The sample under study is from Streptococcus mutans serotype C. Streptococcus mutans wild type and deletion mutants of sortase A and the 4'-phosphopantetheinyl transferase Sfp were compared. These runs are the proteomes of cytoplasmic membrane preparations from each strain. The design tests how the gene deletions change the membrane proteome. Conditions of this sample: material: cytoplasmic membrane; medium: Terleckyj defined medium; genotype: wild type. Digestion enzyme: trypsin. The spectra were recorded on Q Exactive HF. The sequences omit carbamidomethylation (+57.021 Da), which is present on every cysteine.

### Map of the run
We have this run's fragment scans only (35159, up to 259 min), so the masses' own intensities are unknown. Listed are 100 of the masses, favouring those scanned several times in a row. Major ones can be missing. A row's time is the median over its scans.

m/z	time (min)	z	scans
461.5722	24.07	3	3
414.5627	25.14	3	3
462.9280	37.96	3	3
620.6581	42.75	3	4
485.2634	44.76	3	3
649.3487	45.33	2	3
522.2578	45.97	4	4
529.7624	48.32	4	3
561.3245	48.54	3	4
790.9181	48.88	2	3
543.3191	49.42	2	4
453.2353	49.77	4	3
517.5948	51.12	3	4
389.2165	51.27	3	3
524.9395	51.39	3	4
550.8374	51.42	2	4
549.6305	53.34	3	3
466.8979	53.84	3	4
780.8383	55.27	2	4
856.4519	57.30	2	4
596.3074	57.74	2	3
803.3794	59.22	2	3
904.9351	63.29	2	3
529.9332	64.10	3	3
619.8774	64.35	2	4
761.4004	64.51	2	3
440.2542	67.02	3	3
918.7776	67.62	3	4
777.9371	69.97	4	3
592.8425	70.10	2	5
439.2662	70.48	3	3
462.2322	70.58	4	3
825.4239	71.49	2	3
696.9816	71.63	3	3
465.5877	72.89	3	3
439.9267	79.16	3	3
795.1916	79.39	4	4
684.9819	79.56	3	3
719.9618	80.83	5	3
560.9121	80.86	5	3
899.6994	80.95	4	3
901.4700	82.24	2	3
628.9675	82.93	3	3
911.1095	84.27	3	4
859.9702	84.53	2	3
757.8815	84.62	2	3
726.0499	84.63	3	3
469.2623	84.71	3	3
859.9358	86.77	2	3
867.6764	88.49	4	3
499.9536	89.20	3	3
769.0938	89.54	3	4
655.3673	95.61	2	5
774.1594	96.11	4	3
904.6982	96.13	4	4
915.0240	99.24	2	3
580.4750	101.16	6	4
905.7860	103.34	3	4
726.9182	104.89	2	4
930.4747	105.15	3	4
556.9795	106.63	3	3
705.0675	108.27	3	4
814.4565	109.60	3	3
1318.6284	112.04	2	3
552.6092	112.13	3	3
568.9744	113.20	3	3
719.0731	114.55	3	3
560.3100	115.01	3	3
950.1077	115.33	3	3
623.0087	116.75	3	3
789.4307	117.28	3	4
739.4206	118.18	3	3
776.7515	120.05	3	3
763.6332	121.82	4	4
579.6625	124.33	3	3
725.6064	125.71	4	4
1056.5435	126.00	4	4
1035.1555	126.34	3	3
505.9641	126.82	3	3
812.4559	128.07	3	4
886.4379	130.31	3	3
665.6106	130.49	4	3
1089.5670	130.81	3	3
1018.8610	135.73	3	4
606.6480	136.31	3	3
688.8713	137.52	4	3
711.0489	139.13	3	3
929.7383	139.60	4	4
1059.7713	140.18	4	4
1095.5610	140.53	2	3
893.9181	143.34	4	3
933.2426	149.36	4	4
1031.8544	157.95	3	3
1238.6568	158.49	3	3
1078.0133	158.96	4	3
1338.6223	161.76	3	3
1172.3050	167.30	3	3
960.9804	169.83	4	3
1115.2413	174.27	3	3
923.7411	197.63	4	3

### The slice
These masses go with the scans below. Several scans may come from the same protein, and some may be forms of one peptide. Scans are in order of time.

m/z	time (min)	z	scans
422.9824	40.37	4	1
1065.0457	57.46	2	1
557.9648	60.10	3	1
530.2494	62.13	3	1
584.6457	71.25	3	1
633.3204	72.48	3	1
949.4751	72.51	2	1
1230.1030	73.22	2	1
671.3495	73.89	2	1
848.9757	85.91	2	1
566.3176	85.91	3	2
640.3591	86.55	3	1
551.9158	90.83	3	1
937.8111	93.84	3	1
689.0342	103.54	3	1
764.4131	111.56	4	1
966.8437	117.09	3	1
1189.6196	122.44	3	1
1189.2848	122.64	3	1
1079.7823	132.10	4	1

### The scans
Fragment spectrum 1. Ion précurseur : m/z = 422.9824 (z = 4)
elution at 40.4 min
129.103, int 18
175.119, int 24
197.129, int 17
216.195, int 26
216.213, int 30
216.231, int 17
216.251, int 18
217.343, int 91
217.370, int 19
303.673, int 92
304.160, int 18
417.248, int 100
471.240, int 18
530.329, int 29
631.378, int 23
Assigned peaks: 175.119 (y1 +R), 304.160 (y2 +E), 417.248 (y3 +I), 530.329 (y4 +I), 631.378 (y5 +T)
Likeliest peptide: QLLDSHHQVTIIER
Confidence in the match: probable, 90%
Source protein: Trk system potassium uptake protein TrkA (IGS65_000925, A0AAX1K3D4)

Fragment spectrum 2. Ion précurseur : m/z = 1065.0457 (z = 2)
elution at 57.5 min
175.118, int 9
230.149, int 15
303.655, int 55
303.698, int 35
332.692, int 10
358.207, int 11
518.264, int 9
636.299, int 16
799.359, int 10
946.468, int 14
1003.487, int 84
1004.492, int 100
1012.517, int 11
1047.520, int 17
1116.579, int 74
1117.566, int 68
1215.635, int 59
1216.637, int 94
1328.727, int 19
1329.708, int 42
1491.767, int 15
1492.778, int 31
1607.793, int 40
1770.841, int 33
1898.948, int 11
Assigned peaks: 175.118 (y1 +R), 518.264 (y5), 946.468 (y11), 1003.487 (y12 +G), 1116.579 (y13 +I), 1215.635 (y14 +V), 1328.727 (y15 +I), 1491.767 (y16 +Y), 230.149 (b2 +TK), 358.207 (b3 +Q), 636.299 (b5 +YD), 799.359 (b6 +Y), 1004.492 (y12 M+1), 1216.637 (y14 M+1), 1492.778 (y16 M+1)
Likeliest peptide: TKQYDYIVIGGGSGGIASANR with an M+2 precursor
Confidence in the match: secure, 99%
Source protein: Glutathione reductase (gorA, A0AAX1K4L9)

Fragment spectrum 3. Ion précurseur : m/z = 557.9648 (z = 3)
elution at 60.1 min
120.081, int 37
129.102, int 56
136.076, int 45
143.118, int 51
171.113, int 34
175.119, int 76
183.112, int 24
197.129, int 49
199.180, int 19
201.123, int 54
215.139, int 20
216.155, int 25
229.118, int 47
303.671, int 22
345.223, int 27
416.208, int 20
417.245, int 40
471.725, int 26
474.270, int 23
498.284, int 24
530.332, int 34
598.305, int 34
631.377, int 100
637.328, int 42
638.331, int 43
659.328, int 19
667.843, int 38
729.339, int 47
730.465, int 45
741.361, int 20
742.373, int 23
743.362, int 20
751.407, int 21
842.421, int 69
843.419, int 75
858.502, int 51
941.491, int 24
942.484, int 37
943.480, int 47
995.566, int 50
Compared with scan 1, this peptide measures about 17.03 Da lighter. Recurring here: that scan's y1, y3, y4 and y5.
Assigned peaks: 175.119 (y1 +R), 417.245 (y3 +IE), 530.332 (y4 +I), 631.377 (y5 +T), 858.502 (y7 +QV), 995.566 (y8 +H), 498.284 (y8^2+), 667.843 (y11^2+ +DSH), 471.725 (b8^2+), 659.328 (y11-NH3^2+), 197.129 (a2)
Likeliest peptide: [Gln->pyro-Glu]-QLLDSHHQVTIIER
Confidence in the match: secure, 99%
Source protein: Trk system potassium uptake protein TrkA (IGS65_000925, A0AAX1K3D4)

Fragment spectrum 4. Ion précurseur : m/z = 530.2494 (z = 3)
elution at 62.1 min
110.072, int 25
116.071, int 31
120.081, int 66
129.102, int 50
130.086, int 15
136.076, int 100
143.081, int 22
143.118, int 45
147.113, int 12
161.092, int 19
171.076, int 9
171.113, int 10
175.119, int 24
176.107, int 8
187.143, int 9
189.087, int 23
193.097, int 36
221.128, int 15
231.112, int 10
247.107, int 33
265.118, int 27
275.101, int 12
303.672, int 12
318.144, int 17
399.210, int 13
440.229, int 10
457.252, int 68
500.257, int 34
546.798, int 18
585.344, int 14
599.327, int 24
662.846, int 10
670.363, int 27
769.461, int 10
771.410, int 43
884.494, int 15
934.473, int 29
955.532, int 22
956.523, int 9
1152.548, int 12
Assigned peaks: 175.119 (y1 +R), 399.210 (y3 +SH), 500.257 (y4 +T), 599.327 (y5 +V), 670.363 (y6 +A), 771.410 (y7 +T), 934.473 (y8 +Y), 1152.548 (y10 +SM), 189.087 (b2 +ST), 171.076 (b2-H2O), 318.144 (b3-H2O), 161.092 (a2), 143.118 (internal AV-CO), 171.113 (internal AV), 247.107 (internal YT-H2O), 265.118 (internal YT), 110.072 (Imm-H), 120.081 (Imm-F), 136.076 (Imm-Y)
Likeliest peptide: STFTSMYTAVTSHR
Confidence in the match: probable, 90%
Source protein: Glutathione reductase (gorA, A0AAX1K4L9)
Further peaks fit a co-eluting peptide: EYGIDTLTMHADAIKPGQR/4 at m/z 529.77, with 457.252 (y4), 585.344 (y5), 884.494 (y8), 955.532 (y9)

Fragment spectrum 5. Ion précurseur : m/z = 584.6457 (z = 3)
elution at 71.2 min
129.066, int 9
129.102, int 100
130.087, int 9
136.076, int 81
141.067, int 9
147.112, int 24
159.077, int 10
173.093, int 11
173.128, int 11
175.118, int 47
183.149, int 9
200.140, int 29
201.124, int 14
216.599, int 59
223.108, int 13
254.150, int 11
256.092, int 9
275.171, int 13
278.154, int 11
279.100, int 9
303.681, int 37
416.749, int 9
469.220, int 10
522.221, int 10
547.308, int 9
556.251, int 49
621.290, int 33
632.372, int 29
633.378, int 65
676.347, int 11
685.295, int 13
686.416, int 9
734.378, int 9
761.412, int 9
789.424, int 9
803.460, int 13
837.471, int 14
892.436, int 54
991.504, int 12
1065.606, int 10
Assigned peaks: 147.112 (y1 +K), 278.154 (y2 +M), 522.221 (y4 +DE), 621.290 (y5 +V), 734.378 (y6 +L), 892.436 (y8 +GT), 991.504 (y9 +V), 761.412 (b6), 129.102 (y1-H2O), 130.087 (y1-NH3)
Likeliest peptide: KFDKEIVGTLVDEMK
Confidence in the match: secure, 99%
Source protein: Glutathione reductase (gorA, A0AAX1K4L9)

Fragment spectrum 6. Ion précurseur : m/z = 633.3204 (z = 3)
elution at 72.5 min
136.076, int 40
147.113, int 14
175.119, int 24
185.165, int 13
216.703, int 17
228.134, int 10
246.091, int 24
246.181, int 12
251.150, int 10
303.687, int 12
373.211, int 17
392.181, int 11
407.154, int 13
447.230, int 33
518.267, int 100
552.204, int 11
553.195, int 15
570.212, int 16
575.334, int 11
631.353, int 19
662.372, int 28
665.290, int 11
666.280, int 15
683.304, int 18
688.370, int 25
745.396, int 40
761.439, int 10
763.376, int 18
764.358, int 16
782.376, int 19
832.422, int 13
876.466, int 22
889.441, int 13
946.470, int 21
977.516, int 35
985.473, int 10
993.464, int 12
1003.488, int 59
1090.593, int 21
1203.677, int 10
Assigned peaks: 175.119 (y1 +R), 447.230 (y4 +SAN), 518.267 (y5 +A), 631.353 (y6 +I), 688.370 (y7 +G), 745.396 (y8 +G), 832.422 (y9 +S), 889.441 (y10 +G), 946.470 (y11 +G), 1003.488 (y12 +G), 407.154 (b3 +QYD), 570.212 (b4 +Y), 683.304 (b5 +I), 782.376 (b6 +V), 985.473 (y12-H2O), 552.204 (b4-H2O), 553.195 (b4-NH3), 665.290 (b5-H2O), 666.280 (b5-NH3), 764.358 (b6-H2O), 228.134 (internal IGG), 392.181 (internal DYI), 136.076 (Imm-Y)
Likeliest peptide: QYDYIVIGGGSGGIASANR
Confidence in the match: secure, 99%
Source protein: Glutathione reductase (gorA, A0AAX1K4L9)

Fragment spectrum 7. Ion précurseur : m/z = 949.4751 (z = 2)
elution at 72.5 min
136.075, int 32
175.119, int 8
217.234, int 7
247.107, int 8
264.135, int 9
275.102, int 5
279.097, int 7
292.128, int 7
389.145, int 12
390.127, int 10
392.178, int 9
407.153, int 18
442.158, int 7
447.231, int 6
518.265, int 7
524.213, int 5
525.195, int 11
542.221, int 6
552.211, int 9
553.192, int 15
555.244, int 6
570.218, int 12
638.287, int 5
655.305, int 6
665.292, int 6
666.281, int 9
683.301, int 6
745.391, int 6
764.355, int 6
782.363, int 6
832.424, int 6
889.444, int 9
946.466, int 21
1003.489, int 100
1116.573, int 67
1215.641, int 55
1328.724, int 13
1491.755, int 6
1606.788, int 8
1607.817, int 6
The same neutral mass as scan 6, at another charge and at about the same time. The peaks in common include scan 6's y1, y4, y5, y8, y9, y10, y11 and y12.
Assigned peaks: 175.119 (y1 +R), 447.231 (y4 +SAN), 518.265 (y5 +A), 745.391 (y8 +GGI), 832.424 (y9 +S), 889.444 (y10 +G), 946.466 (y11 +G), 1003.489 (y12 +G), 1116.573 (y13 +I), 1215.641 (y14 +V), 1328.724 (y15 +I), 292.128 (b2 +QY), 407.153 (b3 +D), 570.218 (b4 +Y), 683.301 (b5 +I), 782.363 (b6 +V), 275.102 (b2-NH3), 389.145 (b3-H2O), 390.127 (b3-NH3), 552.211 (b4-H2O), 553.192 (b4-NH3), 665.292 (b5-H2O), 666.281 (b5-NH3), 764.355 (b6-H2O), 264.135 (a2), 542.221 (a4), 655.305 (a5), 279.097 (internal YD), 392.178 (internal DYI), 442.158 (internal YDY), 555.244 (internal YDYI), 136.075 (Imm-Y)
Likeliest peptide: QYDYIVIGGGSGGIASANR
Confidence in the match: secure, 99%
Source protein: Glutathione reductase (gorA, A0AAX1K4L9)

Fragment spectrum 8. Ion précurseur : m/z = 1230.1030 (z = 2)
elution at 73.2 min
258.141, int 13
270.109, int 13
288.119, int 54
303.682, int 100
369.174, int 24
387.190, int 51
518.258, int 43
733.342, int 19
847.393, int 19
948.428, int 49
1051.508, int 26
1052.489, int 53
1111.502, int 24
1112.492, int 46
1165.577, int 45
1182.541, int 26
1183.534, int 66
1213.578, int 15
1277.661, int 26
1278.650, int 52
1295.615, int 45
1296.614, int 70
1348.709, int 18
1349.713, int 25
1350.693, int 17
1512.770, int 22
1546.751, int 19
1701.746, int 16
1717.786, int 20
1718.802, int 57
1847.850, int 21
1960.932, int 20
Assigned peaks: 518.258 (y4), 733.342 (y6 +SQ), 847.393 (y7 +N), 948.428 (y8 +T), 1111.502 (y9 +Y), 1182.541 (y10 +A), 1295.615 (y11 +L), 1717.786 (y15), 288.119 (b3 +GET), 387.190 (b4 +V), 1051.508 (b10), 1277.661 (b12 +IL), 1348.709 (b13 +A), 258.141 (y2-H2O), 270.109 (b3-H2O), 369.174 (b4-H2O), 1296.614 (y11 M+1), 1349.713 (b13 M+1)
Likeliest peptide: GETVLLEGDHILAYTNSQNQEK
Confidence in the match: secure, 99%
Source protein: Trk system potassium uptake protein TrkA (IGS65_000925, A0AAX1K3D4)

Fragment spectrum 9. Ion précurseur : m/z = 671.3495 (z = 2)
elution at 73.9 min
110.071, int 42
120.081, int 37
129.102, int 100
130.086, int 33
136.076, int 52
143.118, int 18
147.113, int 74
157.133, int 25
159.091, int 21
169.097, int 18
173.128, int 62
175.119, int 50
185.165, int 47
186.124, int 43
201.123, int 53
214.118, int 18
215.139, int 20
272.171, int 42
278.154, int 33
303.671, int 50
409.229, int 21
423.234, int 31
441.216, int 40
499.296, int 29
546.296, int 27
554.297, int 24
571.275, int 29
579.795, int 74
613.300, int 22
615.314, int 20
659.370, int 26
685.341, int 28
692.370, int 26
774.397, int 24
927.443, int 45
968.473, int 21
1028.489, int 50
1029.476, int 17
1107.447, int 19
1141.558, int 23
Assigned peaks: 147.113 (y1 +K), 278.154 (y2 +M), 441.216 (y3 +Y), 554.297 (y4 +L), 685.341 (y5 +M), 927.443 (y7 +NQ), 1028.489 (y8 +T), 201.123 (b2 +LS), 129.102 (y1-H2O), 130.086 (y1-NH3), 173.128 (a2), 136.076 (Imm-Y)
Likeliest peptide: LSLTNQMLYMK
Confidence in the match: secure, 99%
Source protein: YueI family protein (IGS65_002075, A0AAX1K3I7)

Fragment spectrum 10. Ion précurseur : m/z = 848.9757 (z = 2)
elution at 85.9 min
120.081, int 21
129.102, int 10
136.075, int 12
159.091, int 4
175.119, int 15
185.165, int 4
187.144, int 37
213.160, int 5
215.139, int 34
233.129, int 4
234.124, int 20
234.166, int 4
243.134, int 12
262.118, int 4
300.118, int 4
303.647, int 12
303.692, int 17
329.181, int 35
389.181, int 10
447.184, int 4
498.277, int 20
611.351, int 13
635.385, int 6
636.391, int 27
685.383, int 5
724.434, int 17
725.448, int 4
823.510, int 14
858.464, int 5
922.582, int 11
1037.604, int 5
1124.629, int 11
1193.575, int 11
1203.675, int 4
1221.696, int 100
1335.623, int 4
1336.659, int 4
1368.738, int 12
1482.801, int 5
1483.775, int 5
Assigned peaks: 175.119 (y1 +R), 498.277 (y4 +SVH), 611.351 (y5 +I), 724.434 (y6 +L), 823.510 (y7 +V), 922.582 (y8 +V), 1037.604 (y9 +D), 1124.629 (y10 +S), 1221.696 (y11 +P), 1368.738 (y12 +F), 1482.801 (y13 +N), 215.139 (b2 +TI), 329.181 (b3 +N), 1203.675 (y11-H2O), 187.144 (a2), 185.165 (internal VL-CO), 213.160 (internal VL), 234.124 (internal NF-CO), 262.118 (internal NF), 300.118 (internal PSD), 447.184 (internal FPSD), 120.081 (Imm-F)
Likeliest peptide: TINFPSDVVLISVHR
Confidence in the match: secure, 99%
Source protein: Trk system potassium uptake protein TrkA (IGS65_000925, A0AAX1K3D4)

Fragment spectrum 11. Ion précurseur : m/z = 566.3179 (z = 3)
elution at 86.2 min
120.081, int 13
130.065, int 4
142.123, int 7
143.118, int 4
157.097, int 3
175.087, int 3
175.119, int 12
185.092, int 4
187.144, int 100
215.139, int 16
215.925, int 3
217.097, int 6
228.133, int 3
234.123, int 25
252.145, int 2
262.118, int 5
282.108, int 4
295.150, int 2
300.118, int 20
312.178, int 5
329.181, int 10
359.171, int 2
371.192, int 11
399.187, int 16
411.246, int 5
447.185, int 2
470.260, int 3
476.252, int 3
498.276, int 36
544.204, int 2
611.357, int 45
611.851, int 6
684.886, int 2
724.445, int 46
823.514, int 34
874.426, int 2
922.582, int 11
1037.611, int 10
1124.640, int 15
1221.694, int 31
The same neutral mass as scan 10, in a different charge state and at about the same time. The peaks in common include that scan's y4, y5, y6, y7, y8, y9, y10 and y11.
Assigned peaks: 175.119 (y1 +R), 312.178 (y2 +H), 411.246 (y3 +V), 498.276 (y4 +S), 611.357 (y5 +I), 724.445 (y6 +L), 823.514 (y7 +V), 922.582 (y8 +V), 1037.611 (y9 +D), 1124.640 (y10 +S), 1221.694 (y11 +P), 684.886 (y12^2+ +F), 215.139 (b2 +TI), 329.181 (b3 +N), 476.252 (b4 +F), 874.426 (b8), 295.150 (y2-NH3), 187.144 (a2), 157.097 (internal PS-CO), 185.092 (internal PS), 228.133 (internal IN), 234.123 (internal NF-CO), 262.118 (internal NF), 282.108 (internal PSD-H2O), 300.118 (internal PSD), 359.171 (internal NFP), 399.187 (internal PSDV), 447.185 (internal FPSD), 120.081 (Imm-F)
Likeliest peptide: TINFPSDVVLISVHR
Confidence in the match: secure, 99%
Source protein: Trk system potassium uptake protein TrkA (IGS65_000925, A0AAX1K3D4)

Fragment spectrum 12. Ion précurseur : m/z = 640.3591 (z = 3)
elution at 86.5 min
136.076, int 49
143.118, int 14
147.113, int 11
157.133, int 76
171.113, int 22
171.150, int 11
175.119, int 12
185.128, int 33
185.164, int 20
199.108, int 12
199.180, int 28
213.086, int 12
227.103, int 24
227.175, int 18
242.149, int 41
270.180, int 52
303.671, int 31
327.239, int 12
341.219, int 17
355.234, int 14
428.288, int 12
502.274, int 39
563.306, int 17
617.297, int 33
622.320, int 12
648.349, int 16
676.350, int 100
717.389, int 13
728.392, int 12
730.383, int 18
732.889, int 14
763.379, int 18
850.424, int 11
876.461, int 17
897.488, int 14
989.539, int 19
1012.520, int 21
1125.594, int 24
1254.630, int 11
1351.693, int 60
Assigned peaks: no assignments
Likeliest peptide: unassigned

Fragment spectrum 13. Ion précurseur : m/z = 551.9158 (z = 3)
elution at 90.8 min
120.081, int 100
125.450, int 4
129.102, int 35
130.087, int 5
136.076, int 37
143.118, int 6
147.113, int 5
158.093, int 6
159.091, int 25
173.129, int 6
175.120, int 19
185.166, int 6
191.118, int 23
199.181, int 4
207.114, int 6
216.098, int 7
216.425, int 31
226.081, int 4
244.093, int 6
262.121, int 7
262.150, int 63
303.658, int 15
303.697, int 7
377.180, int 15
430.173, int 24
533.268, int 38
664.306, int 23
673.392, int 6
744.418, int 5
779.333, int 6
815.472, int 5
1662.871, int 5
Assigned peaks: 175.120 (y1 +R), 262.150 (y2 +S), 377.180 (y3 +D), 533.268 (y5 +GV), 664.306 (y6 +M), 779.333 (y7 +D), 244.093 (b2 +NE), 430.173 (b3 +W), 158.093 (y1-NH3), 226.081 (b2-H2O), 216.098 (a2), 262.121 (internal FN), 120.081 (Imm-F), 159.091 (Imm-W)
Likeliest peptide: NEWLFNADMGVDSR
Confidence in the match: secure, 99%
Source protein: Trk system potassium uptake protein TrkA (IGS65_000925, A0AAX1K3D4)

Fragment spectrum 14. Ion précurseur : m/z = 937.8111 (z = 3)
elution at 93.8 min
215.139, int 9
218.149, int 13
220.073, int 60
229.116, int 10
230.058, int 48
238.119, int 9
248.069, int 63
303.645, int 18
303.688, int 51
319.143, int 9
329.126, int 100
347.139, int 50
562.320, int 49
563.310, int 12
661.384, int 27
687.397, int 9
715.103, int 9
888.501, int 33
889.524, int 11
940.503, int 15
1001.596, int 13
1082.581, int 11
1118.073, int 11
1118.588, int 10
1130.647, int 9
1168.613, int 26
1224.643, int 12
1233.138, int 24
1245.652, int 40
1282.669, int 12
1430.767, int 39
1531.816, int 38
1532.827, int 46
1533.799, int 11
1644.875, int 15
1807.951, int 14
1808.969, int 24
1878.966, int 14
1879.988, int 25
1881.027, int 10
Assigned peaks: no assignments
Likeliest peptide: unidentified

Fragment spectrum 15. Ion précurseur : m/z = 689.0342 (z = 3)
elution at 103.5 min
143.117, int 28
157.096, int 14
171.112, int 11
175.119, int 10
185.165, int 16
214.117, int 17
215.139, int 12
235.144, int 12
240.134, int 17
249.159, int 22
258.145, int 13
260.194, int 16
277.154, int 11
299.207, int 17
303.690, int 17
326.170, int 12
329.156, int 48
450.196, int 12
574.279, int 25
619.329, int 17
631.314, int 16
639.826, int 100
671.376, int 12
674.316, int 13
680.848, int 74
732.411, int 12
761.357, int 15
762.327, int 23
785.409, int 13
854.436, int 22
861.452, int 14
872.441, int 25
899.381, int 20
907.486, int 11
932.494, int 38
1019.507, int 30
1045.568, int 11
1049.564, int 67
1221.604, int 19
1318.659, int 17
Assigned peaks: no assignments
Likeliest peptide: not identified

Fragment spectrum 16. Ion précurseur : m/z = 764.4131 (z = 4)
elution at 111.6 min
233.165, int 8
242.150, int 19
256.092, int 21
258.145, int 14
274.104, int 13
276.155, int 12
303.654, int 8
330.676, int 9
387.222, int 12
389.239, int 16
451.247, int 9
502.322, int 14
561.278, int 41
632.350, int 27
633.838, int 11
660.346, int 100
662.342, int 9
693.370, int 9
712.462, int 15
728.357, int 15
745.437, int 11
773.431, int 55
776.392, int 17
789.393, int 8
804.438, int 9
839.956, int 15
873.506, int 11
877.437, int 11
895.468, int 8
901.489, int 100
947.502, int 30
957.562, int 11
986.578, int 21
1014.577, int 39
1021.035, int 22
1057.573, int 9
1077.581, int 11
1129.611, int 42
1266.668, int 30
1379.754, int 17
Assigned peaks: 276.155 (y2 +EK), 389.239 (y3 +L), 502.322 (y4 +L), 712.462 (y6 +PI), 957.562 (y9 +GTS), 1129.611 (y11 +GD), 1266.668 (y12 +H), 633.838 (y12^2+), 1379.754 (y13 +L), 804.438 (y15^2+ +EV), 839.956 (y16^2+ +A), 947.502 (y18^2+ +SQ), 1021.035 (y19^2+ +F), 1077.581 (y20^2+ +I), 561.278 (b4), 660.346 (b5 +V), 330.676 (b5^2+), 773.431 (b6 +L), 387.222 (b6^2+), 901.489 (b7 +Q), 451.247 (b7^2+), 1014.577 (b8 +I), 258.145 (y2-H2O), 895.468 (y17-NH3^2+), 632.350 (a5), 745.437 (a6), 986.578 (a8), 242.150 (internal LQ), 256.092 (internal DGT-H2O), 274.104 (internal DGT)
Likeliest peptide: RFEQVLQIFSQAEVLHGDGTSPILLEK
Confidence in the match: secure, 99%
Source protein: Trk system potassium uptake protein TrkA (IGS65_000925, A0AAX1K3D4)

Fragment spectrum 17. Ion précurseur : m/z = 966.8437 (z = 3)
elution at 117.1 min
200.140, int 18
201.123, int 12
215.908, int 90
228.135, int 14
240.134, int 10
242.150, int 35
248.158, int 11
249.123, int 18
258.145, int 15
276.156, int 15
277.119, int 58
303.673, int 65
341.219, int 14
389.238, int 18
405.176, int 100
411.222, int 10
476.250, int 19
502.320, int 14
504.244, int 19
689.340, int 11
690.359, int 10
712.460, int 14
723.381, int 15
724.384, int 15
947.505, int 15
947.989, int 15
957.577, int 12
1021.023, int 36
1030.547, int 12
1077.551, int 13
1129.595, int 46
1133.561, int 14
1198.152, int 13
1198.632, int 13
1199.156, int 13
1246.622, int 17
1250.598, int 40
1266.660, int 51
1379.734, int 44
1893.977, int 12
Compared with scan 16, the neutral mass is about 156.11 Da lighter. Shared peaks include that scan's y4, y6, y9, y11, y12, y13, y18^2+ and y19^2+. Moved by the same mass: scan 16's b5 to 504.244 (b4 here).
Assigned peaks: 276.156 (y2 +EK), 389.238 (y3 +L), 502.320 (y4 +L), 712.460 (y6 +PI), 957.577 (y9 +GTS), 1129.595 (y11 +GD), 1266.660 (y12 +H), 1379.734 (y13 +L), 1893.977 (y18), 947.505 (y18^2+), 1021.023 (y19^2+ +F), 1198.152 (y22^2+ +LQI), 277.119 (b2 +FE), 405.176 (b3 +Q), 504.244 (b4 +V), 258.145 (y2-H2O), 1133.561 (b21-H2O^2+), 1246.622 (b23-H2O^2+), 249.123 (a2), 476.250 (a4), 200.140 (internal QV-CO), 228.135 (internal QV), 242.150 (internal LQ), 341.219 (internal QVL)
Likeliest peptide: FEQVLQIFSQAEVLHGDGTSPILLEK
Confidence in the match: secure, 99%
Source protein: Trk system potassium uptake protein TrkA (IGS65_000925, A0AAX1K3D4)

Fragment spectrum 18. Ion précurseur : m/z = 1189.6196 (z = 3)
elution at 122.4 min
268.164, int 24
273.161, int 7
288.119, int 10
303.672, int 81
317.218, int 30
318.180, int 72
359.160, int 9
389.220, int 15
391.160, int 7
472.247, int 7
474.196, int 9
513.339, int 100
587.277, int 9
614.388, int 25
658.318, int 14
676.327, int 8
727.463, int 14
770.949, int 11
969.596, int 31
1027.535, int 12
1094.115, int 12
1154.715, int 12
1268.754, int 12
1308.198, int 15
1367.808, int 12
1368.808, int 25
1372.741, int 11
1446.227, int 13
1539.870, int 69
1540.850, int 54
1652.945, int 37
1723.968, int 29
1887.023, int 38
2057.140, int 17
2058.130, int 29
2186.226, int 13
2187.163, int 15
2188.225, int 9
Assigned peaks: 317.218 (y3 +AVK), 513.339 (y5 +PV), 614.388 (y6 +T), 727.463 (y7 +L), 969.596 (y9 +LE), 1154.715 (y11 +GK), 1268.754 (y12 +N), 1367.808 (y13 +V), 1539.870 (y15 +GD), 1652.945 (y16 +L), 1723.968 (y17 +A), 1887.023 (y18 +Y), 2057.140 (y20 +GL), 2186.226 (y21 +E), 318.180 (b3 +GFI), 389.220 (b4 +A), 676.327 (b7 +TDA), 472.247 (b5-H2O), 587.277 (b6-H2O), 658.318 (b7-H2O), 268.164 (internal PVA), 288.119 (internal ATD), 391.160 (internal FEN), 1368.808 (y13 M+1), 2058.130 (y20 M+1)
Likeliest peptide: GFIATDAFENTNVEGLYALGDVNGKLELTPVAVK with an M+1 precursor
Confidence in the match: uncertain, 40%
Runners-up: GFIATDAFEN[Deamidated]TNVEGLYALGDVNGKLELTPVAVK - outside chance, 25%; GFIATDAFENTN[Deamidated]VEGLYALGDVNGKLELTPVAVK - outside chance, 20%
Source protein: Glutathione reductase (gorA, A0AAX1K4L9), if the peptide is right

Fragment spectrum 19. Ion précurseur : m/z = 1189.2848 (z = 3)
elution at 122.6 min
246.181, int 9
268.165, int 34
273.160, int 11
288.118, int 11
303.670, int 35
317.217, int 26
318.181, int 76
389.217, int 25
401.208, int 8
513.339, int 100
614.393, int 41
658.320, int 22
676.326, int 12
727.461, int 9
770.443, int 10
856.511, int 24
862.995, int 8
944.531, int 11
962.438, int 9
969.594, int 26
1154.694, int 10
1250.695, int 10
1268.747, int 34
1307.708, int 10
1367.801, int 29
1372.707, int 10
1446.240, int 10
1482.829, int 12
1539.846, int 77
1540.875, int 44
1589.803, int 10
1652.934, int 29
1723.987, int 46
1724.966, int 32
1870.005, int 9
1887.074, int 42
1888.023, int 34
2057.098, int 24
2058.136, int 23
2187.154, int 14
Assigned peaks: 246.181 (y2 +VK), 317.217 (y3 +A), 513.339 (y5 +PV), 614.393 (y6 +T), 727.461 (y7 +L), 856.511 (y8 +E), 969.594 (y9 +L), 1154.694 (y11 +GK), 1268.747 (y12 +N), 1367.801 (y13 +V), 1482.829 (y14 +D), 1539.846 (y15 +G), 770.443 (y15^2+), 1652.934 (y16 +L), 1723.987 (y17 +A), 1887.074 (y18 +Y), 1250.695 (y24^2+), 1307.708 (y25^2+ +N), 318.181 (b3 +GFI), 389.217 (b4 +A), 676.326 (b7 +TDA), 1870.005 (y18-NH3), 658.320 (b7-H2O), 268.165 (internal PVA), 288.118 (internal ATD)
Likeliest peptide: GFIATDAFENTNVEGLYALGDVNGKLELTPVAVK
Confidence in the match: secure, 99%
Source protein: Glutathione reductase (gorA, A0AAX1K4L9)

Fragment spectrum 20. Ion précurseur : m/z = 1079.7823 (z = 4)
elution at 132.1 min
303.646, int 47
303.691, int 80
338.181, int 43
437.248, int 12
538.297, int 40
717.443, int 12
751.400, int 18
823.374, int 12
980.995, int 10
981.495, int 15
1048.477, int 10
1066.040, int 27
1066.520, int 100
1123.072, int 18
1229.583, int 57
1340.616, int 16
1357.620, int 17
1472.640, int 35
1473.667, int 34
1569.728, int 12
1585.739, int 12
Assigned peaks: 338.181 (y2 +YR), 437.248 (y3 +V), 538.297 (y4 +T), 751.400 (y6 +NV), 1066.520 (y9 +GEE), 1229.583 (y10 +Y), 1357.620 (y11 +Q), 1472.640 (y12 +D), 1585.739 (y13 +L), 823.374 (b7), 980.995 (b18^2+), 1066.040 (b20^2+ +IG), 1340.616 (y11-NH3), 981.495 (b18^2+ M+1)
Likeliest peptide: MDYKDVATVIFSHPVIGSIGLSEEAALDQYGEENVTVYR
Confidence in the match: probable, 90%
Source protein: Glutathione reductase (gorA, A0AAX1K4L9)

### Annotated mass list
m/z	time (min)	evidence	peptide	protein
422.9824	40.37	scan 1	QLLDSHHQVTIIER	Trk system potassium uptake protein TrkA (A0AAX1K3D4)
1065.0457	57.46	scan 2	TKQYDYIVIGGGSGGIASANR with an M+2 precursor	gorA
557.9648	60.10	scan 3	[Gln->pyro-Glu]-QLLDSHHQVTIIER	Trk system potassium uptake protein TrkA (A0AAX1K3D4)
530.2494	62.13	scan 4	STFTSMYTAVTSHR	gorA
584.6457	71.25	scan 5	KFDKEIVGTLVDEMK	gorA
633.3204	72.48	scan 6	QYDYIVIGGGSGGIASANR	gorA
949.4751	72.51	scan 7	QYDYIVIGGGSGGIASANR	gorA
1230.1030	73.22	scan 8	GETVLLEGDHILAYTNSQNQEK	Trk system potassium uptake protein TrkA (A0AAX1K3D4)
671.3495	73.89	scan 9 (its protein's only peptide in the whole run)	LSLTNQMLYMK	YueI family protein (A0AAX1K3I7) (rests on one peptide)
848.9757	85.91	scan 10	TINFPSDVVLISVHR	Trk system potassium uptake protein TrkA (A0AAX1K3D4)
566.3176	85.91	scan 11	TINFPSDVVLISVHR	Trk system potassium uptake protein TrkA (A0AAX1K3D4)
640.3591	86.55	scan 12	not assigned	-
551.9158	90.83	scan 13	NEWLFNADMGVDSR	Trk system potassium uptake protein TrkA (A0AAX1K3D4)
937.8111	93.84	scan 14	not assigned	-
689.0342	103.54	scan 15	not assigned	-
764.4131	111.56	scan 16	RFEQVLQIFSQAEVLHGDGTSPILLEK	Trk system potassium uptake protein TrkA (A0AAX1K3D4)
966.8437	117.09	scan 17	FEQVLQIFSQAEVLHGDGTSPILLEK	Trk system potassium uptake protein TrkA (A0AAX1K3D4)
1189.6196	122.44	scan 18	GFIATDAFENTNVEGLYALGDVNGKLELTPVAVK with an M+1 precursor (only a guess)	gorA, if the peptide is right
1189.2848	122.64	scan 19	GFIATDAFENTNVEGLYALGDVNGKLELTPVAVK	gorA
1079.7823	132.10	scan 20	MDYKDVATVIFSHPVIGSIGLSEEAALDQYGEENVTVYR	gorA

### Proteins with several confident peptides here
- Scans 1, 3, 8, 10, 11, 13, 16 and 17: 6 peptides of Trk system potassium uptake protein TrkA (IGS65_000925, A0AAX1K3D4). These scans cover residues 18-31, 35-61, 105-118, 169-183 and 192-213 of its 219 residues.
- Scans 2, 4, 5, 6, 7, 19 and 20: 6 peptides of Glutathione reductase (gorA, A0AAX1K4L9). These scans cover residues 2-22, 205-219, 283-316 and 334-386 of its 450 residues. Scan 18 may belong here too.